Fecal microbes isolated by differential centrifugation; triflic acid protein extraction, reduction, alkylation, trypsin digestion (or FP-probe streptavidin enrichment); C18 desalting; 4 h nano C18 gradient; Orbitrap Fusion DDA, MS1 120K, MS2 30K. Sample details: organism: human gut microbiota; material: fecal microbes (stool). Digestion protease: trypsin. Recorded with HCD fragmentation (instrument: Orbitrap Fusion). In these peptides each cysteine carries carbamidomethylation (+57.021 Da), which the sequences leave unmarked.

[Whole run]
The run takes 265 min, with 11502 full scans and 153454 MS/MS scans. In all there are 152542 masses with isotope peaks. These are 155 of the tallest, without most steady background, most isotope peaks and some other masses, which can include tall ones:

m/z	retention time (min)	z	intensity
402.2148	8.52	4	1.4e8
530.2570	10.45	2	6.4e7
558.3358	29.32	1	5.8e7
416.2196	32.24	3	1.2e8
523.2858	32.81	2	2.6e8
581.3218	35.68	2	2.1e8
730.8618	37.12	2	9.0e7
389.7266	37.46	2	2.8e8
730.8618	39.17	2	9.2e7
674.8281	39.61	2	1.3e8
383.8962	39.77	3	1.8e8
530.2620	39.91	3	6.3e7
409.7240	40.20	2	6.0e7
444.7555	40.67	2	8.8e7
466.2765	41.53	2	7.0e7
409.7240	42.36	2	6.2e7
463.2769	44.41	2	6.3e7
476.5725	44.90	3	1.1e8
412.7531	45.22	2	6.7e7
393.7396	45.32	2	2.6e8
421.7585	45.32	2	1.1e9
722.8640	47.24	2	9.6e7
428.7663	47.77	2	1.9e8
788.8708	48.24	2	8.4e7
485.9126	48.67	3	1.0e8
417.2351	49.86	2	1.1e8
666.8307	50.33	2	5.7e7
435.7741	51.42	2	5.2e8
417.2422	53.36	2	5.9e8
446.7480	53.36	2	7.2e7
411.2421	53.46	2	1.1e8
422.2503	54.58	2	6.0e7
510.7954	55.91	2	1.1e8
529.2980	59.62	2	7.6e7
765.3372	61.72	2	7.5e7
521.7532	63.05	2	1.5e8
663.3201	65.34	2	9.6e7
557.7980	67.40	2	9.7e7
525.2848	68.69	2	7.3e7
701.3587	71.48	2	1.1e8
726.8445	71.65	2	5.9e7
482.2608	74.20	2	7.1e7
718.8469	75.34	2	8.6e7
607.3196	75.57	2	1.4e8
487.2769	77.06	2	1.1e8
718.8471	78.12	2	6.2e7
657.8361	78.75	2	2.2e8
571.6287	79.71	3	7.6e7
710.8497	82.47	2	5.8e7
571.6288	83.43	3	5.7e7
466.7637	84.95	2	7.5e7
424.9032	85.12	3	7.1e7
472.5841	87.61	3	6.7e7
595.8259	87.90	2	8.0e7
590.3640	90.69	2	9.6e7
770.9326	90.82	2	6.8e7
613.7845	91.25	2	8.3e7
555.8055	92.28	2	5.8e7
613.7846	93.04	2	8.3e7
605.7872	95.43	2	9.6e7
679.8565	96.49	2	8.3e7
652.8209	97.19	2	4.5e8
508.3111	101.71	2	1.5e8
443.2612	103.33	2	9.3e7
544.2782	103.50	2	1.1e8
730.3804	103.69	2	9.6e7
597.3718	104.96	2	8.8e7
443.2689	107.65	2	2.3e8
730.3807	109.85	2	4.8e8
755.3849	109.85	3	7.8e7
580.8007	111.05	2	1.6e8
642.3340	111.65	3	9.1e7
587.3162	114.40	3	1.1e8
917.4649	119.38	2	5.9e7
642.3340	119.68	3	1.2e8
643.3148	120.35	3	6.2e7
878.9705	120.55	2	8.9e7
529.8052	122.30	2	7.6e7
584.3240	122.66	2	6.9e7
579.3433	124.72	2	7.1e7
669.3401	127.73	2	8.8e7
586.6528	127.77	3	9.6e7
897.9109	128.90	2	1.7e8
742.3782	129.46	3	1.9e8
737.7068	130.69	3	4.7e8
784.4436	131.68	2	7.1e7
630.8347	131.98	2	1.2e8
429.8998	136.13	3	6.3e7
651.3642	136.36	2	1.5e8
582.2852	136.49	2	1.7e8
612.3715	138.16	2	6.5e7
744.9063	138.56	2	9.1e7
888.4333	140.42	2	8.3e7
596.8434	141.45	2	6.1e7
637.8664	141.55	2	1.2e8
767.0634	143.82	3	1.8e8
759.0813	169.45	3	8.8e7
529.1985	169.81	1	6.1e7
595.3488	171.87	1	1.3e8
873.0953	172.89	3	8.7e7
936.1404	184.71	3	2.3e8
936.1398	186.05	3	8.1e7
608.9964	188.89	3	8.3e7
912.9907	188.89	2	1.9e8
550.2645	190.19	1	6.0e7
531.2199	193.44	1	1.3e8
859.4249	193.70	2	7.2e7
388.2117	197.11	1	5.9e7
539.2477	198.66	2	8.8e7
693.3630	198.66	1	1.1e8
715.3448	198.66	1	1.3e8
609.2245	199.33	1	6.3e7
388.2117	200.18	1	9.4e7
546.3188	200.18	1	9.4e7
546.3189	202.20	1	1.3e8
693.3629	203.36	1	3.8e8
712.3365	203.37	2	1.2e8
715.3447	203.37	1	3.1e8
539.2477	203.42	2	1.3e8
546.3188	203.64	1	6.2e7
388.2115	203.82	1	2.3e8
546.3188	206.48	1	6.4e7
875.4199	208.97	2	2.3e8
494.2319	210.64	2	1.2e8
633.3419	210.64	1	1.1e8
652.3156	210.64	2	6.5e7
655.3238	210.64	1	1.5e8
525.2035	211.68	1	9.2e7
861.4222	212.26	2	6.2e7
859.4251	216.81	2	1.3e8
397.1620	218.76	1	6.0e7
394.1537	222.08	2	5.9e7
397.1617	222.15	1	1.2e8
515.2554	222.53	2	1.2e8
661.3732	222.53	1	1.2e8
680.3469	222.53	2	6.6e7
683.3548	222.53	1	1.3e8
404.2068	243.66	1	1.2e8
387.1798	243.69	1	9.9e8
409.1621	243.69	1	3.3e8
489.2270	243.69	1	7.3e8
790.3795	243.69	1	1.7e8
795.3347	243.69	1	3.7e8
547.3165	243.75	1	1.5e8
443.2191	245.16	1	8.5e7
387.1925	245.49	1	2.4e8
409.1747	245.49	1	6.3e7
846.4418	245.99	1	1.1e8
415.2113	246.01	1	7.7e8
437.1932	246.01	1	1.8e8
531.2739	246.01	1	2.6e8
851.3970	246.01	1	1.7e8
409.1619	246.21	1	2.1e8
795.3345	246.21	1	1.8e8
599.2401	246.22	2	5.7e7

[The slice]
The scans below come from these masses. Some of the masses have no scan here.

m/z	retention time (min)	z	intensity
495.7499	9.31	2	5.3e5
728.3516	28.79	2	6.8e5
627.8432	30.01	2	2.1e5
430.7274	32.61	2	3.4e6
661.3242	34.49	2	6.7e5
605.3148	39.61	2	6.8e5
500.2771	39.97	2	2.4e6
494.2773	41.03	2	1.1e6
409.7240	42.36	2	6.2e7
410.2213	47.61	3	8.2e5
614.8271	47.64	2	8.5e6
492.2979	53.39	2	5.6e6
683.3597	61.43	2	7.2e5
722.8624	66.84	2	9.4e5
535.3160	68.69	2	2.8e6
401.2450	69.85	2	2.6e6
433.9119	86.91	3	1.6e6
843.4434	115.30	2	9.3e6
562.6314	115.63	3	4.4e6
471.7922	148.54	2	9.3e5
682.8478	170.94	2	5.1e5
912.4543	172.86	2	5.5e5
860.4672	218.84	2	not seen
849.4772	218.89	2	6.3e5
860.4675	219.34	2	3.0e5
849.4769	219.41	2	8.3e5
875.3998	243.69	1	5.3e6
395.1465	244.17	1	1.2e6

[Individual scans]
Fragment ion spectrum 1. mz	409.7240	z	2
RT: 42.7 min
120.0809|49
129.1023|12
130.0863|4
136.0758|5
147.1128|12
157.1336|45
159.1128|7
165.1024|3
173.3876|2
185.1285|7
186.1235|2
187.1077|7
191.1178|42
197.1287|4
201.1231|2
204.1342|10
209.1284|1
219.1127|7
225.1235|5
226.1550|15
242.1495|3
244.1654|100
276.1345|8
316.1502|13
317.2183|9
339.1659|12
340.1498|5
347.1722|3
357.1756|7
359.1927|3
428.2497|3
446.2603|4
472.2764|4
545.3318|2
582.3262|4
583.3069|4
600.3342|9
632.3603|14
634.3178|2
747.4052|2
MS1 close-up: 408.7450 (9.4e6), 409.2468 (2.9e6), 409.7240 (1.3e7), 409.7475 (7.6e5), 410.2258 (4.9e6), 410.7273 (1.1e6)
Fragment annotation:
120.0809,immonium F
129.1023,y1-H2O
130.0863,y1-NH3
147.1128,y1
191.1178,a2
219.1127,b2
226.1550,y2-H2O
242.1495,internal QL
244.1654,y2
276.1345,internal FQ
347.1722,b3
357.1756,internal QLD
359.1927,y3
472.2764,y4
582.3262,y5-H2O
583.3069,y5-NH3
600.3342,y5
747.4052,y6
Best candidate: AFQLDPK
Chance of being right: 55%
Alternative assignments: AFQVEPK (prob. 40%)
More than one sequence is compatible with the scan.

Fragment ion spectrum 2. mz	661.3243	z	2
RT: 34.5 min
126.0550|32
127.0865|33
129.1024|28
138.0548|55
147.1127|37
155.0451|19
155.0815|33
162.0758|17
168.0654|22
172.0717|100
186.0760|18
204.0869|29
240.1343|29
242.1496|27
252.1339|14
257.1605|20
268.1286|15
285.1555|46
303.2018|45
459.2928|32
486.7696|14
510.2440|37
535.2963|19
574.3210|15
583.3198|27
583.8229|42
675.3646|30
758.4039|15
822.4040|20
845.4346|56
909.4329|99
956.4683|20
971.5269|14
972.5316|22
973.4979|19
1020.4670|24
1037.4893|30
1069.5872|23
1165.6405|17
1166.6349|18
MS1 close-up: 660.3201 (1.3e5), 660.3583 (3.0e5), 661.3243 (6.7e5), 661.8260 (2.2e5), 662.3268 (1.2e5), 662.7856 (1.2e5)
Fragment annotation:
129.1024,y1-H2O
147.1127,y1
155.0451,b2-NH3
172.0717,b2
242.1496,internal IQ
257.1605,a3
268.1286,b3-NH3
285.1555,b3
303.2018,y3
459.2928,y5
510.2440,y10-H2O(2+)
574.3210,y6
675.3646,y7
758.4039,y8-CH4SO
822.4040,y8
845.4346,y9-CH4SO
909.4329,y9
973.4979,y10-CH4SO
1020.4670,y10-NH3
1037.4893,y10
Best candidate: GNIQSM[Oxidation]TDGVGVK
Chance of being right: 99%

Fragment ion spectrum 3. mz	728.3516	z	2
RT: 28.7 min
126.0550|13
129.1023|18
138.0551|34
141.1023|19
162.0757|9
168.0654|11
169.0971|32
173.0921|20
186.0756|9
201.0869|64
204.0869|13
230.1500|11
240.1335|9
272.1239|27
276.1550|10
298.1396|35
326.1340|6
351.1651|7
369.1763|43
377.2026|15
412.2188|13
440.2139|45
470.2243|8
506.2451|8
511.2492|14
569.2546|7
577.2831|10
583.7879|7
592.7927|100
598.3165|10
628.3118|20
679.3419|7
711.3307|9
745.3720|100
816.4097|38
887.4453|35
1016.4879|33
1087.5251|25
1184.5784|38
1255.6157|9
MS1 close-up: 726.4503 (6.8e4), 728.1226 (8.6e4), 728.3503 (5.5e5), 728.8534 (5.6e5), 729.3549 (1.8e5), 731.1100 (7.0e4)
Fragment annotation:
141.1023,internal AP-CO
169.0971,internal AP
173.0921,a2
201.0869,b2
230.1500,internal TK
240.1335,internal APA
272.1239,b3
276.1550,y2
298.1396,internal EAP
351.1651,b4-H2O
369.1763,b4
377.2026,y3
412.2188,a5
440.2139,b5
470.2243,internal PAAET
506.2451,y4
569.2546,b6
577.2831,y5
583.7879,y12-H2O(2+)
592.7927,y12(2+)
598.3165,internal PAAETK
628.3118,y13(2+)
711.3307,b8
745.3720,y7
816.4097,y8
887.4453,y9
1016.4879,y10
1087.5251,y11
1184.5784,y12
1255.6157,y13
Best candidate: AEAPAEAAPAAETKE
Chance of being right: 99%

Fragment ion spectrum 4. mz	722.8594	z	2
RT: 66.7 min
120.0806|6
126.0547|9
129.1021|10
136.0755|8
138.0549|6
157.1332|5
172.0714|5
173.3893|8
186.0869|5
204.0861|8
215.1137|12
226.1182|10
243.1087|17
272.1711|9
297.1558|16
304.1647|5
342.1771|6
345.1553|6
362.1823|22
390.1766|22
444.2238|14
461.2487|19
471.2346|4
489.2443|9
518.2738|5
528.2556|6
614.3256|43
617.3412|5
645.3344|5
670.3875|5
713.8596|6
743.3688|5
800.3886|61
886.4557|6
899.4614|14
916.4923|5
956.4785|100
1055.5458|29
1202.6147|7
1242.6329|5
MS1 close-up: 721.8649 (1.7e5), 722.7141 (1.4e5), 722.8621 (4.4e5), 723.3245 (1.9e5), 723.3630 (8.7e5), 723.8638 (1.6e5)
Fragment annotation:
120.0806,immonium F
172.0714,b3
186.0869,internal GGA
215.1137,a4
243.1087,b4
272.1711,y2
304.1647,internal FVG
362.1823,a5
390.1766,b5
461.2487,a6
471.2346,b6-H2O
489.2443,b6
528.2556,b7-H2O
614.3256,y6
617.3412,a8
645.3344,b8
713.8596,parent-H2O(2+)
743.3688,y7
800.3886,y8
899.4614,y9
956.4785,y10
1055.5458,y11
1202.6147,y12
Best candidate: GGGAFVGVGEPSSAPR
Chance of being right: 99%

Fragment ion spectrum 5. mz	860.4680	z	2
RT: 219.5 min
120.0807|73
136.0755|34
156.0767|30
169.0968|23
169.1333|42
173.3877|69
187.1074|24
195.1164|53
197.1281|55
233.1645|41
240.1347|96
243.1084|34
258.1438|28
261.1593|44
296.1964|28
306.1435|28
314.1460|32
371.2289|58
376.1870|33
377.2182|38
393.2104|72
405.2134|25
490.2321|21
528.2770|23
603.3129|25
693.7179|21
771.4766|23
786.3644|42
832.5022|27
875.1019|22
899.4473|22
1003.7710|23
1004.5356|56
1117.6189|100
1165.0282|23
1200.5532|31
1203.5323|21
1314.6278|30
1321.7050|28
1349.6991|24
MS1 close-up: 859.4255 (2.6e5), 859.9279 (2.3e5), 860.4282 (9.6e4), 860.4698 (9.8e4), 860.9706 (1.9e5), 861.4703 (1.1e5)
Fragment annotation:
120.0807,immonium F
233.1645,a2
261.1593,b2
296.1964,internal PVV
371.2289,y4
376.1870,b3
490.2321,b4
603.3129,b5
1004.5356,y10
1117.6189,y11
1321.7050,a12
1349.6991,b12
Best candidate: LFDNILGDVVQIPVVG and a sodium ion in place of a proton (+21.982 Da), position not fixed by the fragments
Chance of being right: 20%
Alternative assignments: LFDNILGDVVQLPVVG with a sodium ion in place of a proton (+21.982 Da); the site is not settled (prob. 20%)
The sequence fits with Ile and with Leu.

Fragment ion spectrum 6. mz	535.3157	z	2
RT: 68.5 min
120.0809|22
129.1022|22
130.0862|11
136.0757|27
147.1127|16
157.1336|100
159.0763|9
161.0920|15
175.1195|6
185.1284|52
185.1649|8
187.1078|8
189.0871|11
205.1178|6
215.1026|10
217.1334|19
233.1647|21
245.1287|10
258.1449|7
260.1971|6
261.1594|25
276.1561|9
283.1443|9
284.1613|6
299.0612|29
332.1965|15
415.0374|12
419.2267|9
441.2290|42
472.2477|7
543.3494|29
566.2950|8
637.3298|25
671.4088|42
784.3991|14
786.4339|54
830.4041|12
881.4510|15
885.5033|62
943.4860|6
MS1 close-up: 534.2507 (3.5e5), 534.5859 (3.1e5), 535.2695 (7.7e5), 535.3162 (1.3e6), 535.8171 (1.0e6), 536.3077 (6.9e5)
Fragment annotation:
129.1022,y1-H2O
130.0862,y1-NH3
147.1127,y1
157.1336,a2
185.1284,b2
187.1078,internal SV
215.1026,internal VD
260.1971,y2
284.1613,internal PSV
543.3494,y5
671.4088,y7
786.4339,y8
885.5033,y9
Best candidate: AIVDGAPSVIK
Chance of being right: 99%
Likely also present: TSPFAFTGNK (2+, m/z 535.27): b2 189.0871, y4 419.2267, y5 566.2950, y6 637.3298, y7 784.3991, y8 881.4510

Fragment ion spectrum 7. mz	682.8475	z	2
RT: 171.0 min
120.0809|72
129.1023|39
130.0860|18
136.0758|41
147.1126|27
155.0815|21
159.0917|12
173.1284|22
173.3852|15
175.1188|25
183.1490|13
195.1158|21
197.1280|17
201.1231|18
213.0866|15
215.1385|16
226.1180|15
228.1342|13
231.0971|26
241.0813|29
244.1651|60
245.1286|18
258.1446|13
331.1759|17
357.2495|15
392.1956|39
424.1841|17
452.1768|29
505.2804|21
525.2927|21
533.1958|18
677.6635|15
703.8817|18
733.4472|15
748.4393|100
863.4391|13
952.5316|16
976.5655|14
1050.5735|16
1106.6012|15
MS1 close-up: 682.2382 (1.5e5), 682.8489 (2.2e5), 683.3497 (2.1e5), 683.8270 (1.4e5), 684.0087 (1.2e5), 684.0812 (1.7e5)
Fragment annotation:
120.0809,immonium F
129.1023,y1-H2O
130.0860,y1-NH3
147.1126,y1
155.0815,internal GP
231.0971,a2
241.0813,b2-H2O
244.1651,y2
245.1286,internal FP
357.2495,y3
392.1956,internal FPF
452.1768,b5-H2O
505.2804,internal PFFL
525.2927,y9(2+)
748.4393,y6
952.5316,y8
1106.6012,y10
Best candidate: EEGPGFPFFLPK
Chance of being right: 99%

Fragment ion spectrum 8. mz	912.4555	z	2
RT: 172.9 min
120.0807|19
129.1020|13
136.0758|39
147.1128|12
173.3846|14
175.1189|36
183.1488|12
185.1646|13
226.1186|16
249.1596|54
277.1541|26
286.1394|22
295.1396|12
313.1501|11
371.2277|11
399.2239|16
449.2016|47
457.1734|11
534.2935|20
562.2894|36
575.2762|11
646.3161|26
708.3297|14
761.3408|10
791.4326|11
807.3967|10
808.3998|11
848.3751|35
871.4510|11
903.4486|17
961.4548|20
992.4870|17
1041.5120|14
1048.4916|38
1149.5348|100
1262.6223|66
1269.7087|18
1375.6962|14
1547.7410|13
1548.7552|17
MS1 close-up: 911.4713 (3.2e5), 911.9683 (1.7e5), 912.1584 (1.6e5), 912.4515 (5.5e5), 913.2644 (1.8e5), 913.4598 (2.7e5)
Fragment annotation:
136.0758,immonium Y
175.1189,y1
249.1596,a2
277.1541,b2
286.1394,internal IGD
399.2239,internal IGDI
449.2016,b4
534.2935,a5
562.2894,b5
575.2762,y5
646.3161,y6
761.3408,y7
848.3751,y8
903.4486,parent-H2O(2+)
961.4548,y9
1048.4916,y10
1149.5348,y11
1262.6223,y12
1375.6962,y13
1547.7410,y15
1548.7552,y15 isotope
Best candidate: YIGDIITSLSDAGEVDR
Chance of being right: 99%

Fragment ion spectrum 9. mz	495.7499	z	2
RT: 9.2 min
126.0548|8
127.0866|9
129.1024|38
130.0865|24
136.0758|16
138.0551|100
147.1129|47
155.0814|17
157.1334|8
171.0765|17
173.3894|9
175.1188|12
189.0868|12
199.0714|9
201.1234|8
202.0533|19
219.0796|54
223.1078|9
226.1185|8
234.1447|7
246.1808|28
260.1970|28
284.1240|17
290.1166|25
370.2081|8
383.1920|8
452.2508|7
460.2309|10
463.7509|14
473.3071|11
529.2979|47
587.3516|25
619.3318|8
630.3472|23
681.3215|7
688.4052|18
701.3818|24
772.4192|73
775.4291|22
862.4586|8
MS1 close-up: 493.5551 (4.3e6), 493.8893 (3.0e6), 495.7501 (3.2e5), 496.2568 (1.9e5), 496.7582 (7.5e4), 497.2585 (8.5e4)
Fragment annotation:
129.1024,y1-H2O
130.0865,y1-NH3
147.1129,y1
155.0814,b2-CH4SO
219.0796,b2
226.1185,b3-CH4SO
246.1808,y2
284.1240,internal PAD
290.1166,b3
383.1920,internal PADV
460.2309,y9(2+)
463.7509,parent-CH4SO(2+)
529.2979,y5
630.3472,y6
681.3215,b8-CH4SO
701.3818,y7
772.4192,y8
Best candidate: AM[Oxidation]AATPADVK
Chance of being right: 99%

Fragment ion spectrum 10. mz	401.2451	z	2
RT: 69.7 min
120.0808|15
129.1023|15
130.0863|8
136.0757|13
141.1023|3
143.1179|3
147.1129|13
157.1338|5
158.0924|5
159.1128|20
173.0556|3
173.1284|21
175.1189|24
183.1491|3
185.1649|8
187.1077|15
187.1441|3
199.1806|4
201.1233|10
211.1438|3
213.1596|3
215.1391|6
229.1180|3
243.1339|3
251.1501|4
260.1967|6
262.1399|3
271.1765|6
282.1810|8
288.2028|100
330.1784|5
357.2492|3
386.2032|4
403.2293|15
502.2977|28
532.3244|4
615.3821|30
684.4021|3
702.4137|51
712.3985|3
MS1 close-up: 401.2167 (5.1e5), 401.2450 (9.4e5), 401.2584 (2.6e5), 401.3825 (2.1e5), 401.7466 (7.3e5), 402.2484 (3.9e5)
Fragment annotation:
158.0924,y1-NH3
159.1128,a2
173.1284,internal SI-CO
175.1189,y1
185.1649,internal IV-CO
187.1077,b2
201.1233,internal SI
213.1596,internal IV
229.1180,internal VE
282.1810,b3-H2O
386.2032,y3-NH3
403.2293,y3
502.2977,y4
615.3821,y5
684.4021,y6-H2O
702.4137,y6
Best candidate: VSIVVER
Chance of being right: 50%
Alternative assignments: VSLDVLR (prob. 15%); VSLVDLR (prob. 15%)

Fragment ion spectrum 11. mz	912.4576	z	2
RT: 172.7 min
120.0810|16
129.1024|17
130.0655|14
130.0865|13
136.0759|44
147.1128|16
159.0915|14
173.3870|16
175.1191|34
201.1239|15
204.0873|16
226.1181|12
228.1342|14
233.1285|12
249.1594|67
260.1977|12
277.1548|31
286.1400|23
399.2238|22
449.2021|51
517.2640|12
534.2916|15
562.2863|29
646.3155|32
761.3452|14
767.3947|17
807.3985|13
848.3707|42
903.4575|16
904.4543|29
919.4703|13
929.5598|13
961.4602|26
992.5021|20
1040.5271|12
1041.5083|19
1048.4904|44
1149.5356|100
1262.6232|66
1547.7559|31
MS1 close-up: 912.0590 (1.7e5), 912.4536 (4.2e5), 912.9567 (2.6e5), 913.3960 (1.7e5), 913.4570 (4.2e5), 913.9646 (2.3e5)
The same precursor as scan 8 and at about the same time. The peaks in common include that scan's y6, y7, y8, y9, y10, y11, y12 and y15.
Fragment annotation:
136.0759,immonium Y
175.1191,y1
201.1239,internal SL
249.1594,a2
277.1548,b2
286.1400,internal IGD
399.2238,internal IGDI
449.2021,b4
534.2916,a5
562.2863,b5
646.3155,y6
761.3452,y7
848.3707,y8
903.4575,parent-H2O(2+)
961.4602,y9
1048.4904,y10
1149.5356,y11
1262.6232,y12
1547.7559,y15
Best candidate: YIGDIITSLSDAGEVDR
Chance of being right: 99%

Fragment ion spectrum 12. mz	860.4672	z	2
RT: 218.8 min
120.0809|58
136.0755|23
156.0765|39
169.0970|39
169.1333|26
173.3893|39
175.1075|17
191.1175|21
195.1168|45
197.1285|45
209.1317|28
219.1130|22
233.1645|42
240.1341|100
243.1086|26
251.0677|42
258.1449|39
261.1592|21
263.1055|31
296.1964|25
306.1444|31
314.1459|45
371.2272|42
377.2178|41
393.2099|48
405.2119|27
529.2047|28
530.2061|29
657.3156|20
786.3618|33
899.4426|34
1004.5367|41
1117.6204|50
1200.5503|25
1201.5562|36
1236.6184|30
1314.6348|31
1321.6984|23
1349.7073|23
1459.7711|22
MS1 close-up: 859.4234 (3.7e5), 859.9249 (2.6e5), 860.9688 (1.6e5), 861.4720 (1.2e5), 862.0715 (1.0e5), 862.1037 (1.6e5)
Fragment annotation:
120.0809,immonium F
175.1075,y2
233.1645,a2
261.1592,b2
296.1964,internal PVV
371.2272,y4
1004.5367,y10
1117.6204,y11
1236.6184,b11
1349.7073,b12
1459.7711,y14
Best candidate: LFDNILGDVVQIPVVG with a sodium ion in place of a proton (+21.982 Da); the site is not settled
Chance of being right: 20%
Alternative assignments: LFDNILGDVVQLPVVG with a sodium ion in place of a proton (+21.982 Da) (unlocalised) (prob. 20%)
The sequence fits with Ile and with Leu.

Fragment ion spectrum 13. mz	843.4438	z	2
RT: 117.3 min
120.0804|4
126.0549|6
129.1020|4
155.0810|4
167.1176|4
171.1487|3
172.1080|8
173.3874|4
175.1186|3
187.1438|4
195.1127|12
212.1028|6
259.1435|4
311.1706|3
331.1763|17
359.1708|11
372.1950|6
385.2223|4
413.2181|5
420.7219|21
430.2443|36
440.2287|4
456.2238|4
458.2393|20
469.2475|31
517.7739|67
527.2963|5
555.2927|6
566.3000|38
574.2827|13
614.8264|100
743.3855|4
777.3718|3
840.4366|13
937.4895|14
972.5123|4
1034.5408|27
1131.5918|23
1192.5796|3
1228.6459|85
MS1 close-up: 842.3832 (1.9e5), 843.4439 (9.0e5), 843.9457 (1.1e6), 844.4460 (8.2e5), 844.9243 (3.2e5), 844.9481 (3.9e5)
Fragment annotation:
120.0804,immonium F
155.0810,b2
167.1176,internal PP-CO
175.1186,y1
195.1127,internal PP
212.1028,b3
331.1763,a4
359.1708,b4
420.7219,y8(2+)
430.2443,a5
440.2287,b5-H2O
458.2393,b5
469.2475,y9(2+)
517.7739,y10(2+)
527.2963,a6
555.2927,b6
566.3000,y11(2+)
614.8264,y12(2+)
743.3855,y7
840.4366,y8
937.4895,y9
1034.5408,y10
1131.5918,y11
1228.6459,y12
Best candidate: GPGFVPPPPPPPYGPGR
Chance of being right: 99%

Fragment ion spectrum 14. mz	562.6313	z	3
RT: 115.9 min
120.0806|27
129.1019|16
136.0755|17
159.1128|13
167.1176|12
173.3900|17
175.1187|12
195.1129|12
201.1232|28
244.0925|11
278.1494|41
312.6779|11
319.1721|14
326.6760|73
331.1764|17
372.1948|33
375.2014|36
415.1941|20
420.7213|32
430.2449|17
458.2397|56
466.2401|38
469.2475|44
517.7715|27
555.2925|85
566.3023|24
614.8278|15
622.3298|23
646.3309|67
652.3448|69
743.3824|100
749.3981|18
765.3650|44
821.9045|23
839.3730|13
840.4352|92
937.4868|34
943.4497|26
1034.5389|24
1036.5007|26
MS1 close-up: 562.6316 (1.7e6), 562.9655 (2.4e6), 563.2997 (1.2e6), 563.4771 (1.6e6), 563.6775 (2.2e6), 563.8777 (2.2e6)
Same neutral mass as scan 13, in a different charge state. The peaks in common include that scan's y8, y8(2+), y9, y9(2+), y10, y10(2+), y11(2+) and y12(2+).
Fragment annotation:
120.0806,immonium F
136.0755,immonium Y
167.1176,internal PP-CO
175.1187,y1
195.1129,internal PP
372.1948,y7(2+)
415.1941,internal PPYG
420.7213,y8(2+)
430.2449,a5
458.2397,b5
469.2475,y9(2+)
517.7715,y10(2+)
555.2925,b6
566.3023,y11(2+)
614.8278,y12(2+)
646.3309,y6
652.3448,b7
743.3824,y7
749.3981,b8
840.4352,y8
937.4868,y9
1034.5389,y10
Best candidate: GPGFVPPPPPPPYGPGR
Chance of being right: 95%

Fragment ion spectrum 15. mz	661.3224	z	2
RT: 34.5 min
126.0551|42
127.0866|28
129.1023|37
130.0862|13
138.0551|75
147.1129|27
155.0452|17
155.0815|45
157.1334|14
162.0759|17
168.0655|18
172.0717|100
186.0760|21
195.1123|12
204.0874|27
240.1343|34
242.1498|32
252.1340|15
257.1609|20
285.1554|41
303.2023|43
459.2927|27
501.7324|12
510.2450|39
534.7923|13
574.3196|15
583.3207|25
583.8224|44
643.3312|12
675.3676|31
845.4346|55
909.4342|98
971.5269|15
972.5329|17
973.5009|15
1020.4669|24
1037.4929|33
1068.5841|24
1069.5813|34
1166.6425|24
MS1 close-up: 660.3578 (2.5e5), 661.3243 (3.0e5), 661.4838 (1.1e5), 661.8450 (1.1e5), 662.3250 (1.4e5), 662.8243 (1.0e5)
The same precursor as scan 2 and at about the same time. Shared peaks include scan 2's b3, y1, y3, y5, y6, y7, y9 and y10.
Fragment annotation:
129.1023,y1-H2O
130.0862,y1-NH3
147.1129,y1
155.0452,b2-NH3
172.0717,b2
242.1498,internal IQ
257.1609,a3
285.1554,b3
303.2023,y3
459.2927,y5
510.2450,y10-H2O(2+)
574.3196,y6
675.3676,y7
845.4346,y9-CH4SO
909.4342,y9
973.5009,y10-CH4SO
1020.4669,y10-NH3
1037.4929,y10
Best candidate: GNIQSM[Oxidation]TDGVGVK
Chance of being right: 99%

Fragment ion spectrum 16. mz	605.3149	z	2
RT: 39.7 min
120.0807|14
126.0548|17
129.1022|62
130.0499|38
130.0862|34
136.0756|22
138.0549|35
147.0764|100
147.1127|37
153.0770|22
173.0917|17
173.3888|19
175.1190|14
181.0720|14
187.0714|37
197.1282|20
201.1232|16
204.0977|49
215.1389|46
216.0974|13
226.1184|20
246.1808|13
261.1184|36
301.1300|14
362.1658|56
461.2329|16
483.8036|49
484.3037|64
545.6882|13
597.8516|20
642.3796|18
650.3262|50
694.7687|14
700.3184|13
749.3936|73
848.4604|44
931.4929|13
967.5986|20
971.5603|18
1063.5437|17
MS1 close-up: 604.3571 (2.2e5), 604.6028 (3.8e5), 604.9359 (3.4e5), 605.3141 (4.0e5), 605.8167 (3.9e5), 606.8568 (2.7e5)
Fragment annotation:
130.0499,y1-NH3
147.0764,y1
187.0714,y2-NH3
201.1232,internal VT
204.0977,y2
216.0974,internal TGG
261.1184,y3
362.1658,y4
461.2329,y5
650.3262,b6
749.3936,b7
848.4604,b8
931.4929,b9-H2O
1063.5437,b11
Best candidate: VNHEGLVVTGGQ
Chance of being right: 99%

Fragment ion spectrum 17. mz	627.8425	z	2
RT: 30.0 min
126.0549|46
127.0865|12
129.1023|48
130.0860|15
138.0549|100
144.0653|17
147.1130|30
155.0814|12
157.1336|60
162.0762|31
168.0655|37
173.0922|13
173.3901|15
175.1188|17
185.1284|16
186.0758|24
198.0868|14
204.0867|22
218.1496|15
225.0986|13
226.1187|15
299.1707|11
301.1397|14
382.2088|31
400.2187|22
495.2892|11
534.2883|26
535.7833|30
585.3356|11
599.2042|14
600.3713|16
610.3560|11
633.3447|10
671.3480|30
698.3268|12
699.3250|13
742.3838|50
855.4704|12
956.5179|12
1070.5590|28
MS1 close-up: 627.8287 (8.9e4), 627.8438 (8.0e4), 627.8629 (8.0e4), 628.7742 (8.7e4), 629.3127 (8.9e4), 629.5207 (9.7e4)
Fragment annotation:
129.1023,y1-H2O
130.0860,y1-NH3
147.1130,y1
157.1336,a2
185.1284,b2
218.1496,y2
225.0986,internal HS
299.1707,b3
382.2088,b4-H2O
400.2187,b4
495.2892,b5-H2O
534.2883,y6
535.7833,y11(2+)
671.3480,y7
742.3838,y8
855.4704,y9
956.5179,y10
1070.5590,y11
Best candidate: AINTIAHSTGAAK
Chance of being right: 99%

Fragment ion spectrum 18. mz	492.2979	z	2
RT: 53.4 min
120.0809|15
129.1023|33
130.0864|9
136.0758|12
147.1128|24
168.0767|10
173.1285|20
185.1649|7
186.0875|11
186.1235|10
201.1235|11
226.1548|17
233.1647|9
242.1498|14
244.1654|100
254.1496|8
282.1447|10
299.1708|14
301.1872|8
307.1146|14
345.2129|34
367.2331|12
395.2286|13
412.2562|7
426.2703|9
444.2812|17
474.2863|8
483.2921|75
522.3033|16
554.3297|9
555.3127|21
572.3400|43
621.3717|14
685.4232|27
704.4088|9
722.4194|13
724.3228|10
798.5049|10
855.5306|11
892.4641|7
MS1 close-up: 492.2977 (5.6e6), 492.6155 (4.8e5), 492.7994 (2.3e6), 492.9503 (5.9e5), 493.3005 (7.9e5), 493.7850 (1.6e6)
Fragment annotation:
129.1023,y1-H2O
130.0864,y1-NH3
147.1128,y1
168.0767,b2-H2O
173.1285,internal VT-CO
186.0875,b2
201.1235,internal VT
226.1548,y2-H2O
242.1498,internal LQ
244.1654,y2
282.1447,b3-NH3
299.1708,b3
345.2129,y3
395.2286,b4-NH3
412.2562,b4
426.2703,y4-H2O
444.2812,y4
483.2921,parent-H2O(2+)
522.3033,b5-H2O
554.3297,y5-H2O
555.3127,y5-NH3
572.3400,y5
621.3717,b6-H2O
685.4232,y6
722.4194,b7-H2O
798.5049,y7
855.5306,y8
Best candidate: QGLLQVTPK
Chance of being right: 99%

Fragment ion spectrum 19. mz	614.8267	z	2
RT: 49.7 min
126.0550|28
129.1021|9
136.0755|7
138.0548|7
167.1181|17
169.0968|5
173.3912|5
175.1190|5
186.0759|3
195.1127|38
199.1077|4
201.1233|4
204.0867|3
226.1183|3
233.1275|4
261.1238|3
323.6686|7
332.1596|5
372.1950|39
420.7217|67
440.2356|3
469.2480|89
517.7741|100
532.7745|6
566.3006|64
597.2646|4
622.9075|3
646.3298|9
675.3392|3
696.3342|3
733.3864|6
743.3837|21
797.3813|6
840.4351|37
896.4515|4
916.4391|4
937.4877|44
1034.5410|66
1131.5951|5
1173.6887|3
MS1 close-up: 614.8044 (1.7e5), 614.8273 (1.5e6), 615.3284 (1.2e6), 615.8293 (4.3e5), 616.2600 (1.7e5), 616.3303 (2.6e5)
Compared with scan 14, this peptide measures about 457.23 Da lighter. Shared peaks include that scan's y7(2+), y8, y8(2+), y9, y9(2+), y10, y10(2+) and y11(2+). Moved by the same mass: scan 14's b7 to 195.1127 (b2 here).
Fragment annotation:
136.0755,immonium Y
167.1181,a2
175.1190,y1
195.1127,b2
233.1275,internal PY-CO
261.1238,internal PY
323.6686,y6(2+)
372.1950,y7(2+)
420.7217,y8(2+)
469.2480,y9(2+)
517.7741,y10(2+)
566.3006,y11(2+)
646.3298,y6
743.3837,y7
840.4351,y8
937.4877,y9
1034.5410,y10
1131.5951,y11
Best candidate: PPPPPPPYGPGR
Chance of being right: 99%

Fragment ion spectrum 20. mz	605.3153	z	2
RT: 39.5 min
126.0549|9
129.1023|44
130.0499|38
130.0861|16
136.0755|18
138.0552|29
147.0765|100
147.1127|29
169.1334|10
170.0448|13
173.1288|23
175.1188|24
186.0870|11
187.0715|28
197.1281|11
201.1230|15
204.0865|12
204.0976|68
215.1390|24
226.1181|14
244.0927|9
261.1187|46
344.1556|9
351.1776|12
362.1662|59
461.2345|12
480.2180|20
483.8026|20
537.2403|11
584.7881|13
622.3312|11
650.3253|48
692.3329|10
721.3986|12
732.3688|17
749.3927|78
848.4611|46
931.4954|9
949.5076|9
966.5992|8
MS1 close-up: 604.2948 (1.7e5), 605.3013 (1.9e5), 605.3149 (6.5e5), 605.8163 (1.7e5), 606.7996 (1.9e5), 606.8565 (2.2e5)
The same precursor as scan 16 and at about the same time. The peaks in common include scan 16's b6, b7, b8, y1, y2, y3, y4 and y5.
Fragment annotation:
130.0499,y1-NH3
147.0765,y1
173.1288,internal VT-CO
186.0870,y2-H2O
187.0715,y2-NH3
201.1230,internal VT
204.0976,y2
244.0927,y3-NH3
261.1187,y3
344.1556,y4-H2O
351.1776,b3
362.1662,y4
461.2345,y5
480.2180,b4
537.2403,b5
622.3312,a6
650.3253,b6
721.3986,a7
732.3688,b7-NH3
749.3927,b7
848.4611,b8
931.4954,b9-H2O
949.5076,b9
Best candidate: VNHEGLVVTGGQ
Chance of being right: 99%

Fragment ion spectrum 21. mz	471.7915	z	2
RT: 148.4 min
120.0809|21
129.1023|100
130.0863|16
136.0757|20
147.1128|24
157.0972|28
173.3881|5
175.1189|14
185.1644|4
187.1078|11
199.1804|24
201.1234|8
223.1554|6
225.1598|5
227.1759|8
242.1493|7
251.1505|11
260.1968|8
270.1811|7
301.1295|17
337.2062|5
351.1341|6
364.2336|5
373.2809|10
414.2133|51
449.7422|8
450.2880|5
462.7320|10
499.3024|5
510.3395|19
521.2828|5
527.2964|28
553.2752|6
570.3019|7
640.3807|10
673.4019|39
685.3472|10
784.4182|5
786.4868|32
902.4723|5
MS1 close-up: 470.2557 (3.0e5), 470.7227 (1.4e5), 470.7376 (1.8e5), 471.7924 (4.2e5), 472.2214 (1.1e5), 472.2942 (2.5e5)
Fragment annotation:
129.1023,a1
130.0863,y1-NH3
136.0757,immonium Y
147.1128,y1
157.0972,b1
199.1804,internal II-CO
223.1554,internal HI-CO
227.1759,internal II
251.1505,internal HI
260.1968,y2
270.1811,b2
301.1295,internal YH
337.2062,y5(2+)
364.2336,internal HII
373.2809,y3
414.2133,internal LYH
510.3395,y4
527.2964,internal LYHI
570.3019,b4
673.4019,y5
786.4868,y6
Best candidate: [Carbamyl]-ILYHIIK
Chance of being right: 45%
Alternative assignments: [Carbamyl]-LIYHLIK (prob. 45%)
The sequence fits with Ile and with Leu.

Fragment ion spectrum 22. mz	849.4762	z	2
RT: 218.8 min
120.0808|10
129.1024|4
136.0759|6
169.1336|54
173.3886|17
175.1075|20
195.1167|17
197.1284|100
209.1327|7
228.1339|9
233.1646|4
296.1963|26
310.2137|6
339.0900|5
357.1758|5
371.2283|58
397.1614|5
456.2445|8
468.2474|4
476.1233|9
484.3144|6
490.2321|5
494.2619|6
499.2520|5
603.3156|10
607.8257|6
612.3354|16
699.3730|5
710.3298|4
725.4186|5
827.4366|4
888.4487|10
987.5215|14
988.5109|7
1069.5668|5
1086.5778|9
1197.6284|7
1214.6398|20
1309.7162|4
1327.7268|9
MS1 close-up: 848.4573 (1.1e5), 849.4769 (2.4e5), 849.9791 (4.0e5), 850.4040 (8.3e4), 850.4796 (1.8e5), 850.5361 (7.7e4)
Fragment annotation:
120.0808,immonium F
175.1075,y2
233.1646,a2
296.1963,internal PVV
310.2137,internal IPV
371.2283,y4
456.2445,internal DNIL
484.3144,y5
490.2321,b4
603.3156,b5
699.3730,b6-NH3
888.4487,b8
987.5215,b9
1069.5668,b10-NH3
1086.5778,b10
1197.6284,b11-NH3
1214.6398,b11
1309.7162,b12-H2O
1327.7268,b12
Best candidate: LFDNILGDVVQIPVVG
Chance of being right: 50%
Alternative assignments: LFDNILGDVVQLPVVG (prob. 50%)
The sequence fits with Ile and with Leu.

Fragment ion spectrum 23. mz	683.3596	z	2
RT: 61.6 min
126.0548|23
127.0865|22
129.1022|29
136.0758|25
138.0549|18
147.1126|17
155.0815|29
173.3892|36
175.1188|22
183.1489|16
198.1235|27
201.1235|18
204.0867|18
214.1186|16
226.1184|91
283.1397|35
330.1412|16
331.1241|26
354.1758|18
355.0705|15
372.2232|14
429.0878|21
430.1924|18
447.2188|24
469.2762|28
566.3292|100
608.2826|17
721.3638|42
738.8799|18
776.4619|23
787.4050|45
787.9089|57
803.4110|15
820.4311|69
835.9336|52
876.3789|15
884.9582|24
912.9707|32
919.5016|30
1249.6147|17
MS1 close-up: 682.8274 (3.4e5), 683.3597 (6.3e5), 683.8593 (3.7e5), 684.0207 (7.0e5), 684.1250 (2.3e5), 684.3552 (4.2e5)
Fragment annotation:
214.1186,b2
330.1412,internal TGGN
430.1924,y5-NH3
447.2188,y5
608.2826,b5
721.3638,b6
803.4110,b7-NH3
820.4311,b7
919.5016,b8
1249.6147,y12-NH3
Best candidate: VNHEQLVVTGGNV
Chance of being right: 90%

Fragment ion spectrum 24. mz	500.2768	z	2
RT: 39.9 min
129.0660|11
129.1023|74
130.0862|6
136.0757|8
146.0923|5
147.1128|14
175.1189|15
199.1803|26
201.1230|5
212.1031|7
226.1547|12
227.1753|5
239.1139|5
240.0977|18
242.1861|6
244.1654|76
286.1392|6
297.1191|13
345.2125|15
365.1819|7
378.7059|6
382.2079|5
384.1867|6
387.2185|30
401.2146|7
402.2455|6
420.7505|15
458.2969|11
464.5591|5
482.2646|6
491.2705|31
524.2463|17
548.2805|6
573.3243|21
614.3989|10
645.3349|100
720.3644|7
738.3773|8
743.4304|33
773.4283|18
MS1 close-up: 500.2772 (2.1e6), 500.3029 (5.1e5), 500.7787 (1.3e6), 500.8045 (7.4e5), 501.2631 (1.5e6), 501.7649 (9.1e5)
Fragment annotation:
129.1023,y1-H2O
130.0862,y1-NH3
147.1128,y1
226.1547,y2-H2O
239.1139,b2-H2O
240.0977,b2-NH3
244.1654,y2
286.1392,internal GLD
297.1191,b3-NH3
345.2125,y3
458.2969,y4
491.2705,parent-H2O(2+)
524.2463,b5-H2O
573.3243,y5
738.3773,b7-H2O
743.4304,y7
Best candidate: QQGLDITPK
Chance of being right: 99%

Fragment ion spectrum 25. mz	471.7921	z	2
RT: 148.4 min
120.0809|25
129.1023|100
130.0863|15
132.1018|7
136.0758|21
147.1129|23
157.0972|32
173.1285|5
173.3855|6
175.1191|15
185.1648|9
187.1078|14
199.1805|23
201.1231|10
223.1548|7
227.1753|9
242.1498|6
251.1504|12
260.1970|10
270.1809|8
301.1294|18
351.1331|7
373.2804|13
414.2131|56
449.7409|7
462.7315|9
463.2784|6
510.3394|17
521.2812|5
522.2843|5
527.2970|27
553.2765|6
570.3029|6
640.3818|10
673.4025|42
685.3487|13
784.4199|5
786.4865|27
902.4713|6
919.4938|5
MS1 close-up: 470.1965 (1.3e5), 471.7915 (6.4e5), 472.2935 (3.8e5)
Fragment annotation:
129.1023,a1
130.0863,y1-NH3
136.0758,immonium Y
147.1129,y1
157.0972,b1
199.1805,internal II-CO
223.1548,internal HI-CO
227.1753,internal II
251.1504,internal HI
260.1970,y2
270.1809,b2
301.1294,internal YH
373.2804,y3
414.2131,internal LYH
463.2784,parent-NH3(2+)
510.3394,y4
527.2970,internal LYHI
570.3029,b4
673.4025,y5
786.4865,y6
Best candidate: [Carbamyl]-ILYHIIK
Chance of being right: 45%
Alternative assignments: [Carbamyl]-LIYHLIK (prob. 45%)
The sequence fits with Ile and with Leu.

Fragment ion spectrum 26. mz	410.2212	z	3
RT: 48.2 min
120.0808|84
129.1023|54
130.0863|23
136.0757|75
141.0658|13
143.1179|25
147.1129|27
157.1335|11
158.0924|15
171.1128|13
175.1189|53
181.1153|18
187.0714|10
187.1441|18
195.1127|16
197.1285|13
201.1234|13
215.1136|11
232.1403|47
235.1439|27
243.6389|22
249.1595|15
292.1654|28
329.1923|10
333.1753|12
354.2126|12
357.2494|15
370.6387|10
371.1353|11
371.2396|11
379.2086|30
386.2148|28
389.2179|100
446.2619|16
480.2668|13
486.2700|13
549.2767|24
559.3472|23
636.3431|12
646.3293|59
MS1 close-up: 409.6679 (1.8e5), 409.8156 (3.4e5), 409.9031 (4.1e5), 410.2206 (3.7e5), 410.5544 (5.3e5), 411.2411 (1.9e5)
The same neutral mass as scan 19, at another charge. Recurring here: scan 19's b2, y1 and y6.
Fragment annotation:
136.0757,immonium Y
158.0924,y1-NH3
175.1189,y1
195.1127,b2
215.1136,y2-NH3
232.1403,y2
292.1654,b3
329.1923,y3
386.2148,y4
389.2179,b4
486.2700,b5
549.2767,y5
646.3293,y6
Best candidate: PPPPPPPYGPGR
Chance of being right: 99%

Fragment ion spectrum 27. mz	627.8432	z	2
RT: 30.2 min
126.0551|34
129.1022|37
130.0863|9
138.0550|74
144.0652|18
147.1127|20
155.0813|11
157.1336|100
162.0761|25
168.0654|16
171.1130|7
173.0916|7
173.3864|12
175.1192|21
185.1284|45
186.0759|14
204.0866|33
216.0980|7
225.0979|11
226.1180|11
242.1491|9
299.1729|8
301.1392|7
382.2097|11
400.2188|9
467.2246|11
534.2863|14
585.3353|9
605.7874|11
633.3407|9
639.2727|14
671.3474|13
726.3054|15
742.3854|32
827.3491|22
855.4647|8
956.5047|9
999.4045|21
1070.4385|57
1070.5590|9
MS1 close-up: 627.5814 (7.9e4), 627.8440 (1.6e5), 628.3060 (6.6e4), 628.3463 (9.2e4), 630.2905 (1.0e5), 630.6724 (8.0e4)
The same precursor as scan 17 and at about the same time. Shared peaks include scan 17's b3, b4, y1, y6, y7, y8, y9 and y11.
Fragment annotation:
129.1022,y1-H2O
130.0863,y1-NH3
147.1127,y1
157.1336,a2
185.1284,b2
299.1729,b3
382.2097,b4-H2O
400.2188,b4
534.2863,y6
671.3474,y7
742.3854,y8
855.4647,y9
1070.5590,y11
Best candidate: AINTIAHSTGAAK
Chance of being right: 99%

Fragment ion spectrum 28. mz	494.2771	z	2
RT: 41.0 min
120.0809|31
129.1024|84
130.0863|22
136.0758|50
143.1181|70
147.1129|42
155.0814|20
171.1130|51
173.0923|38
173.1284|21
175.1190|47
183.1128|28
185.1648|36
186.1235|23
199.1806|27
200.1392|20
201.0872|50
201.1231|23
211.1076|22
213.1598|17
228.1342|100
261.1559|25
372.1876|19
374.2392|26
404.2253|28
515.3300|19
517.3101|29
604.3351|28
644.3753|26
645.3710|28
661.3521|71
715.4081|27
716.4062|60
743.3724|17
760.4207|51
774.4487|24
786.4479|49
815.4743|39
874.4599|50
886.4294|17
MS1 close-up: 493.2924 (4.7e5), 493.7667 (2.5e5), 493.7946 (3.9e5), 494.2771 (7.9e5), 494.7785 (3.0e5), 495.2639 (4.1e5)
Fragment annotation:
129.1024,y1-H2O
130.0863,y1-NH3
147.1129,y1
200.1392,a2
211.1076,b2-NH3
228.1342,b2
261.1559,y2
372.1876,internal NVGT
374.2392,y3
604.3351,y5
661.3521,y6
760.4207,y7
874.4599,y8
Best candidate: INVGTELNK
Chance of being right: 99%

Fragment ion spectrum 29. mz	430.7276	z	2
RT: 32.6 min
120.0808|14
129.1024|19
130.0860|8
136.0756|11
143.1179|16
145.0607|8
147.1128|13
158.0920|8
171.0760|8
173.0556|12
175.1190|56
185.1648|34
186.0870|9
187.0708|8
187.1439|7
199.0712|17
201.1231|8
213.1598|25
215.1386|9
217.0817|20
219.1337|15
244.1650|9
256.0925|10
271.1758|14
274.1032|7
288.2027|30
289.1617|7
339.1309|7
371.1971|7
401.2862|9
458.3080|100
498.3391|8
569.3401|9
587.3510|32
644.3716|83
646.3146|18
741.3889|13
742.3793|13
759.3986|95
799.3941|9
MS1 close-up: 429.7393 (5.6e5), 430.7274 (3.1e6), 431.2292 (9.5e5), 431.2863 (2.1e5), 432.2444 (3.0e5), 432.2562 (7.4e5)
Fragment annotation:
145.0607,internal DG-CO
158.0920,y1-NH3
173.0556,internal DG
175.1190,y1
187.0708,internal GE
199.0712,b2-H2O
217.0817,b2
256.0925,b3-H2O
271.1758,y2-NH3
274.1032,b3
288.2027,y2
371.1971,y7-H2O(2+)
401.2862,y3
458.3080,y4
569.3401,y5-H2O
587.3510,y5
644.3716,y6
741.3889,y7-H2O
742.3793,y7-NH3
759.3986,y7
Best candidate: TDGEGILR
Chance of being right: 99%

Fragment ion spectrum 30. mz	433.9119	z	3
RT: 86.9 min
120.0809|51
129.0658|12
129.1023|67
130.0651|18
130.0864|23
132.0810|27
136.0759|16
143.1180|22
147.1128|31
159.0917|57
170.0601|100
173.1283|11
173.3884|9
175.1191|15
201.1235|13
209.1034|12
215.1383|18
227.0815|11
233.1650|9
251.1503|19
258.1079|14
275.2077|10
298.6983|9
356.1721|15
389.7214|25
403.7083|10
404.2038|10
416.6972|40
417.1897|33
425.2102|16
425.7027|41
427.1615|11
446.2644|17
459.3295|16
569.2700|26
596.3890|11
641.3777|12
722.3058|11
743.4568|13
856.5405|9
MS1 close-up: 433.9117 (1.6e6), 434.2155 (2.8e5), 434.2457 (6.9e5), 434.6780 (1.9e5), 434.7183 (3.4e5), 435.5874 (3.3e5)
Fragment annotation:
120.0809,immonium F
129.1023,y1-H2O
130.0864,y1-NH3
147.1128,y1
159.0917,immonium W
258.1079,internal GAE
275.2077,y2
298.6983,y5(2+)
356.1721,internal FHA
459.3295,y4
596.3890,y5
743.4568,y6
856.5405,y7
Best candidate: WGAEIFHALKK
Chance of being right: 99%

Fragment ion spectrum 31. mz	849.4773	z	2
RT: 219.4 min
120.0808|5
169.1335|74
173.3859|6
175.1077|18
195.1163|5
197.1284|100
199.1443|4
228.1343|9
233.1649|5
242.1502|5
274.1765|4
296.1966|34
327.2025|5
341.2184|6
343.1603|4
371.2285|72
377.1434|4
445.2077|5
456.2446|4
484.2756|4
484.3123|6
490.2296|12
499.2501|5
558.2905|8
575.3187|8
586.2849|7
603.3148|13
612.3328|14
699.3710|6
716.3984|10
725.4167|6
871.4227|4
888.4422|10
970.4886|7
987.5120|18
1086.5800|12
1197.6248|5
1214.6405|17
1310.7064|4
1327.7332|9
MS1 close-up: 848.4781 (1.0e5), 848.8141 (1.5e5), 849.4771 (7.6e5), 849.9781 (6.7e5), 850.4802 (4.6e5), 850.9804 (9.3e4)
Fragment annotation:
120.0808,immonium F
169.1335,internal PV-CO
175.1077,y2
197.1284,internal PV
199.1443,internal VV
228.1343,internal NI
233.1649,a2
242.1502,internal QI
274.1765,y3
296.1966,internal PVV
327.2025,internal VVQ
341.2184,internal NIL
343.1603,internal DNI
371.2285,y4
377.1434,internal FDN
456.2446,internal DNIL
484.3123,y5
490.2296,b4
575.3187,a5
586.2849,b5-NH3
603.3148,b5
699.3710,b6-NH3
716.3984,b6
871.4227,b8-NH3
888.4422,b8
970.4886,b9-NH3
987.5120,b9
1086.5800,b10
1197.6248,b11-NH3
1214.6405,b11
1310.7064,b12-NH3
1327.7332,b12
Best candidate: LFDNILGDVVQIPVVG
Chance of being right: 50%
Alternative assignments: LFDNILGDVVQLPVVG (prob. 50%)
The sequence fits with Ile and with Leu.

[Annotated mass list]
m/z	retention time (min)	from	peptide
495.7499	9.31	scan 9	AM[Oxidation]AATPADVK
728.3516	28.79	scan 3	AEAPAEAAPAAETKE
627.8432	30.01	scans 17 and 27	AINTIAHSTGAAK
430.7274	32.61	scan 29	TDGEGILR
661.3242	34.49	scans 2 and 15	GNIQSM[Oxidation]TDGVGVK
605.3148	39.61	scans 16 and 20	VNHEGLVVTGGQ
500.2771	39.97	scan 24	QQGLDITPK
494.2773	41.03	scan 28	INVGTELNK
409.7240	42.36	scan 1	AFQLDPK (uncertain)
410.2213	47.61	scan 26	PPPPPPPYGPGR
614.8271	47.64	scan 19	PPPPPPPYGPGR
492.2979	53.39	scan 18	QGLLQVTPK
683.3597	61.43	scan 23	VNHEQLVVTGGNV
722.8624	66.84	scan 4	GGGAFVGVGEPSSAPR
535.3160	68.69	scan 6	AIVDGAPSVIK
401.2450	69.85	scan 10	VSIVVER (uncertain)
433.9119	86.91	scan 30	WGAEIFHALKK
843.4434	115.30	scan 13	GPGFVPPPPPPPYGPGR
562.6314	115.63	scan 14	GPGFVPPPPPPPYGPGR
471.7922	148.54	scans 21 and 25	[Carbamyl]-ILYHIIK (I or L uncertain)
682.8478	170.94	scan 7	EEGPGFPFFLPK
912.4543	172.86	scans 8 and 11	YIGDIITSLSDAGEVDR
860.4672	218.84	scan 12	LFDNILGDVVQIPVVG and a sodium ion in place of a proton (+21.982 Da), position not fixed by the fragments (only a guess)
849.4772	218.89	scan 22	LFDNILGDVVQIPVVG (I or L uncertain)
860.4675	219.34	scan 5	LFDNILGDVVQIPVVG + a sodium ion in place of a proton (+21.982 Da) (site open) (only a guess)
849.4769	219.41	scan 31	LFDNILGDVVQIPVVG (I or L uncertain)
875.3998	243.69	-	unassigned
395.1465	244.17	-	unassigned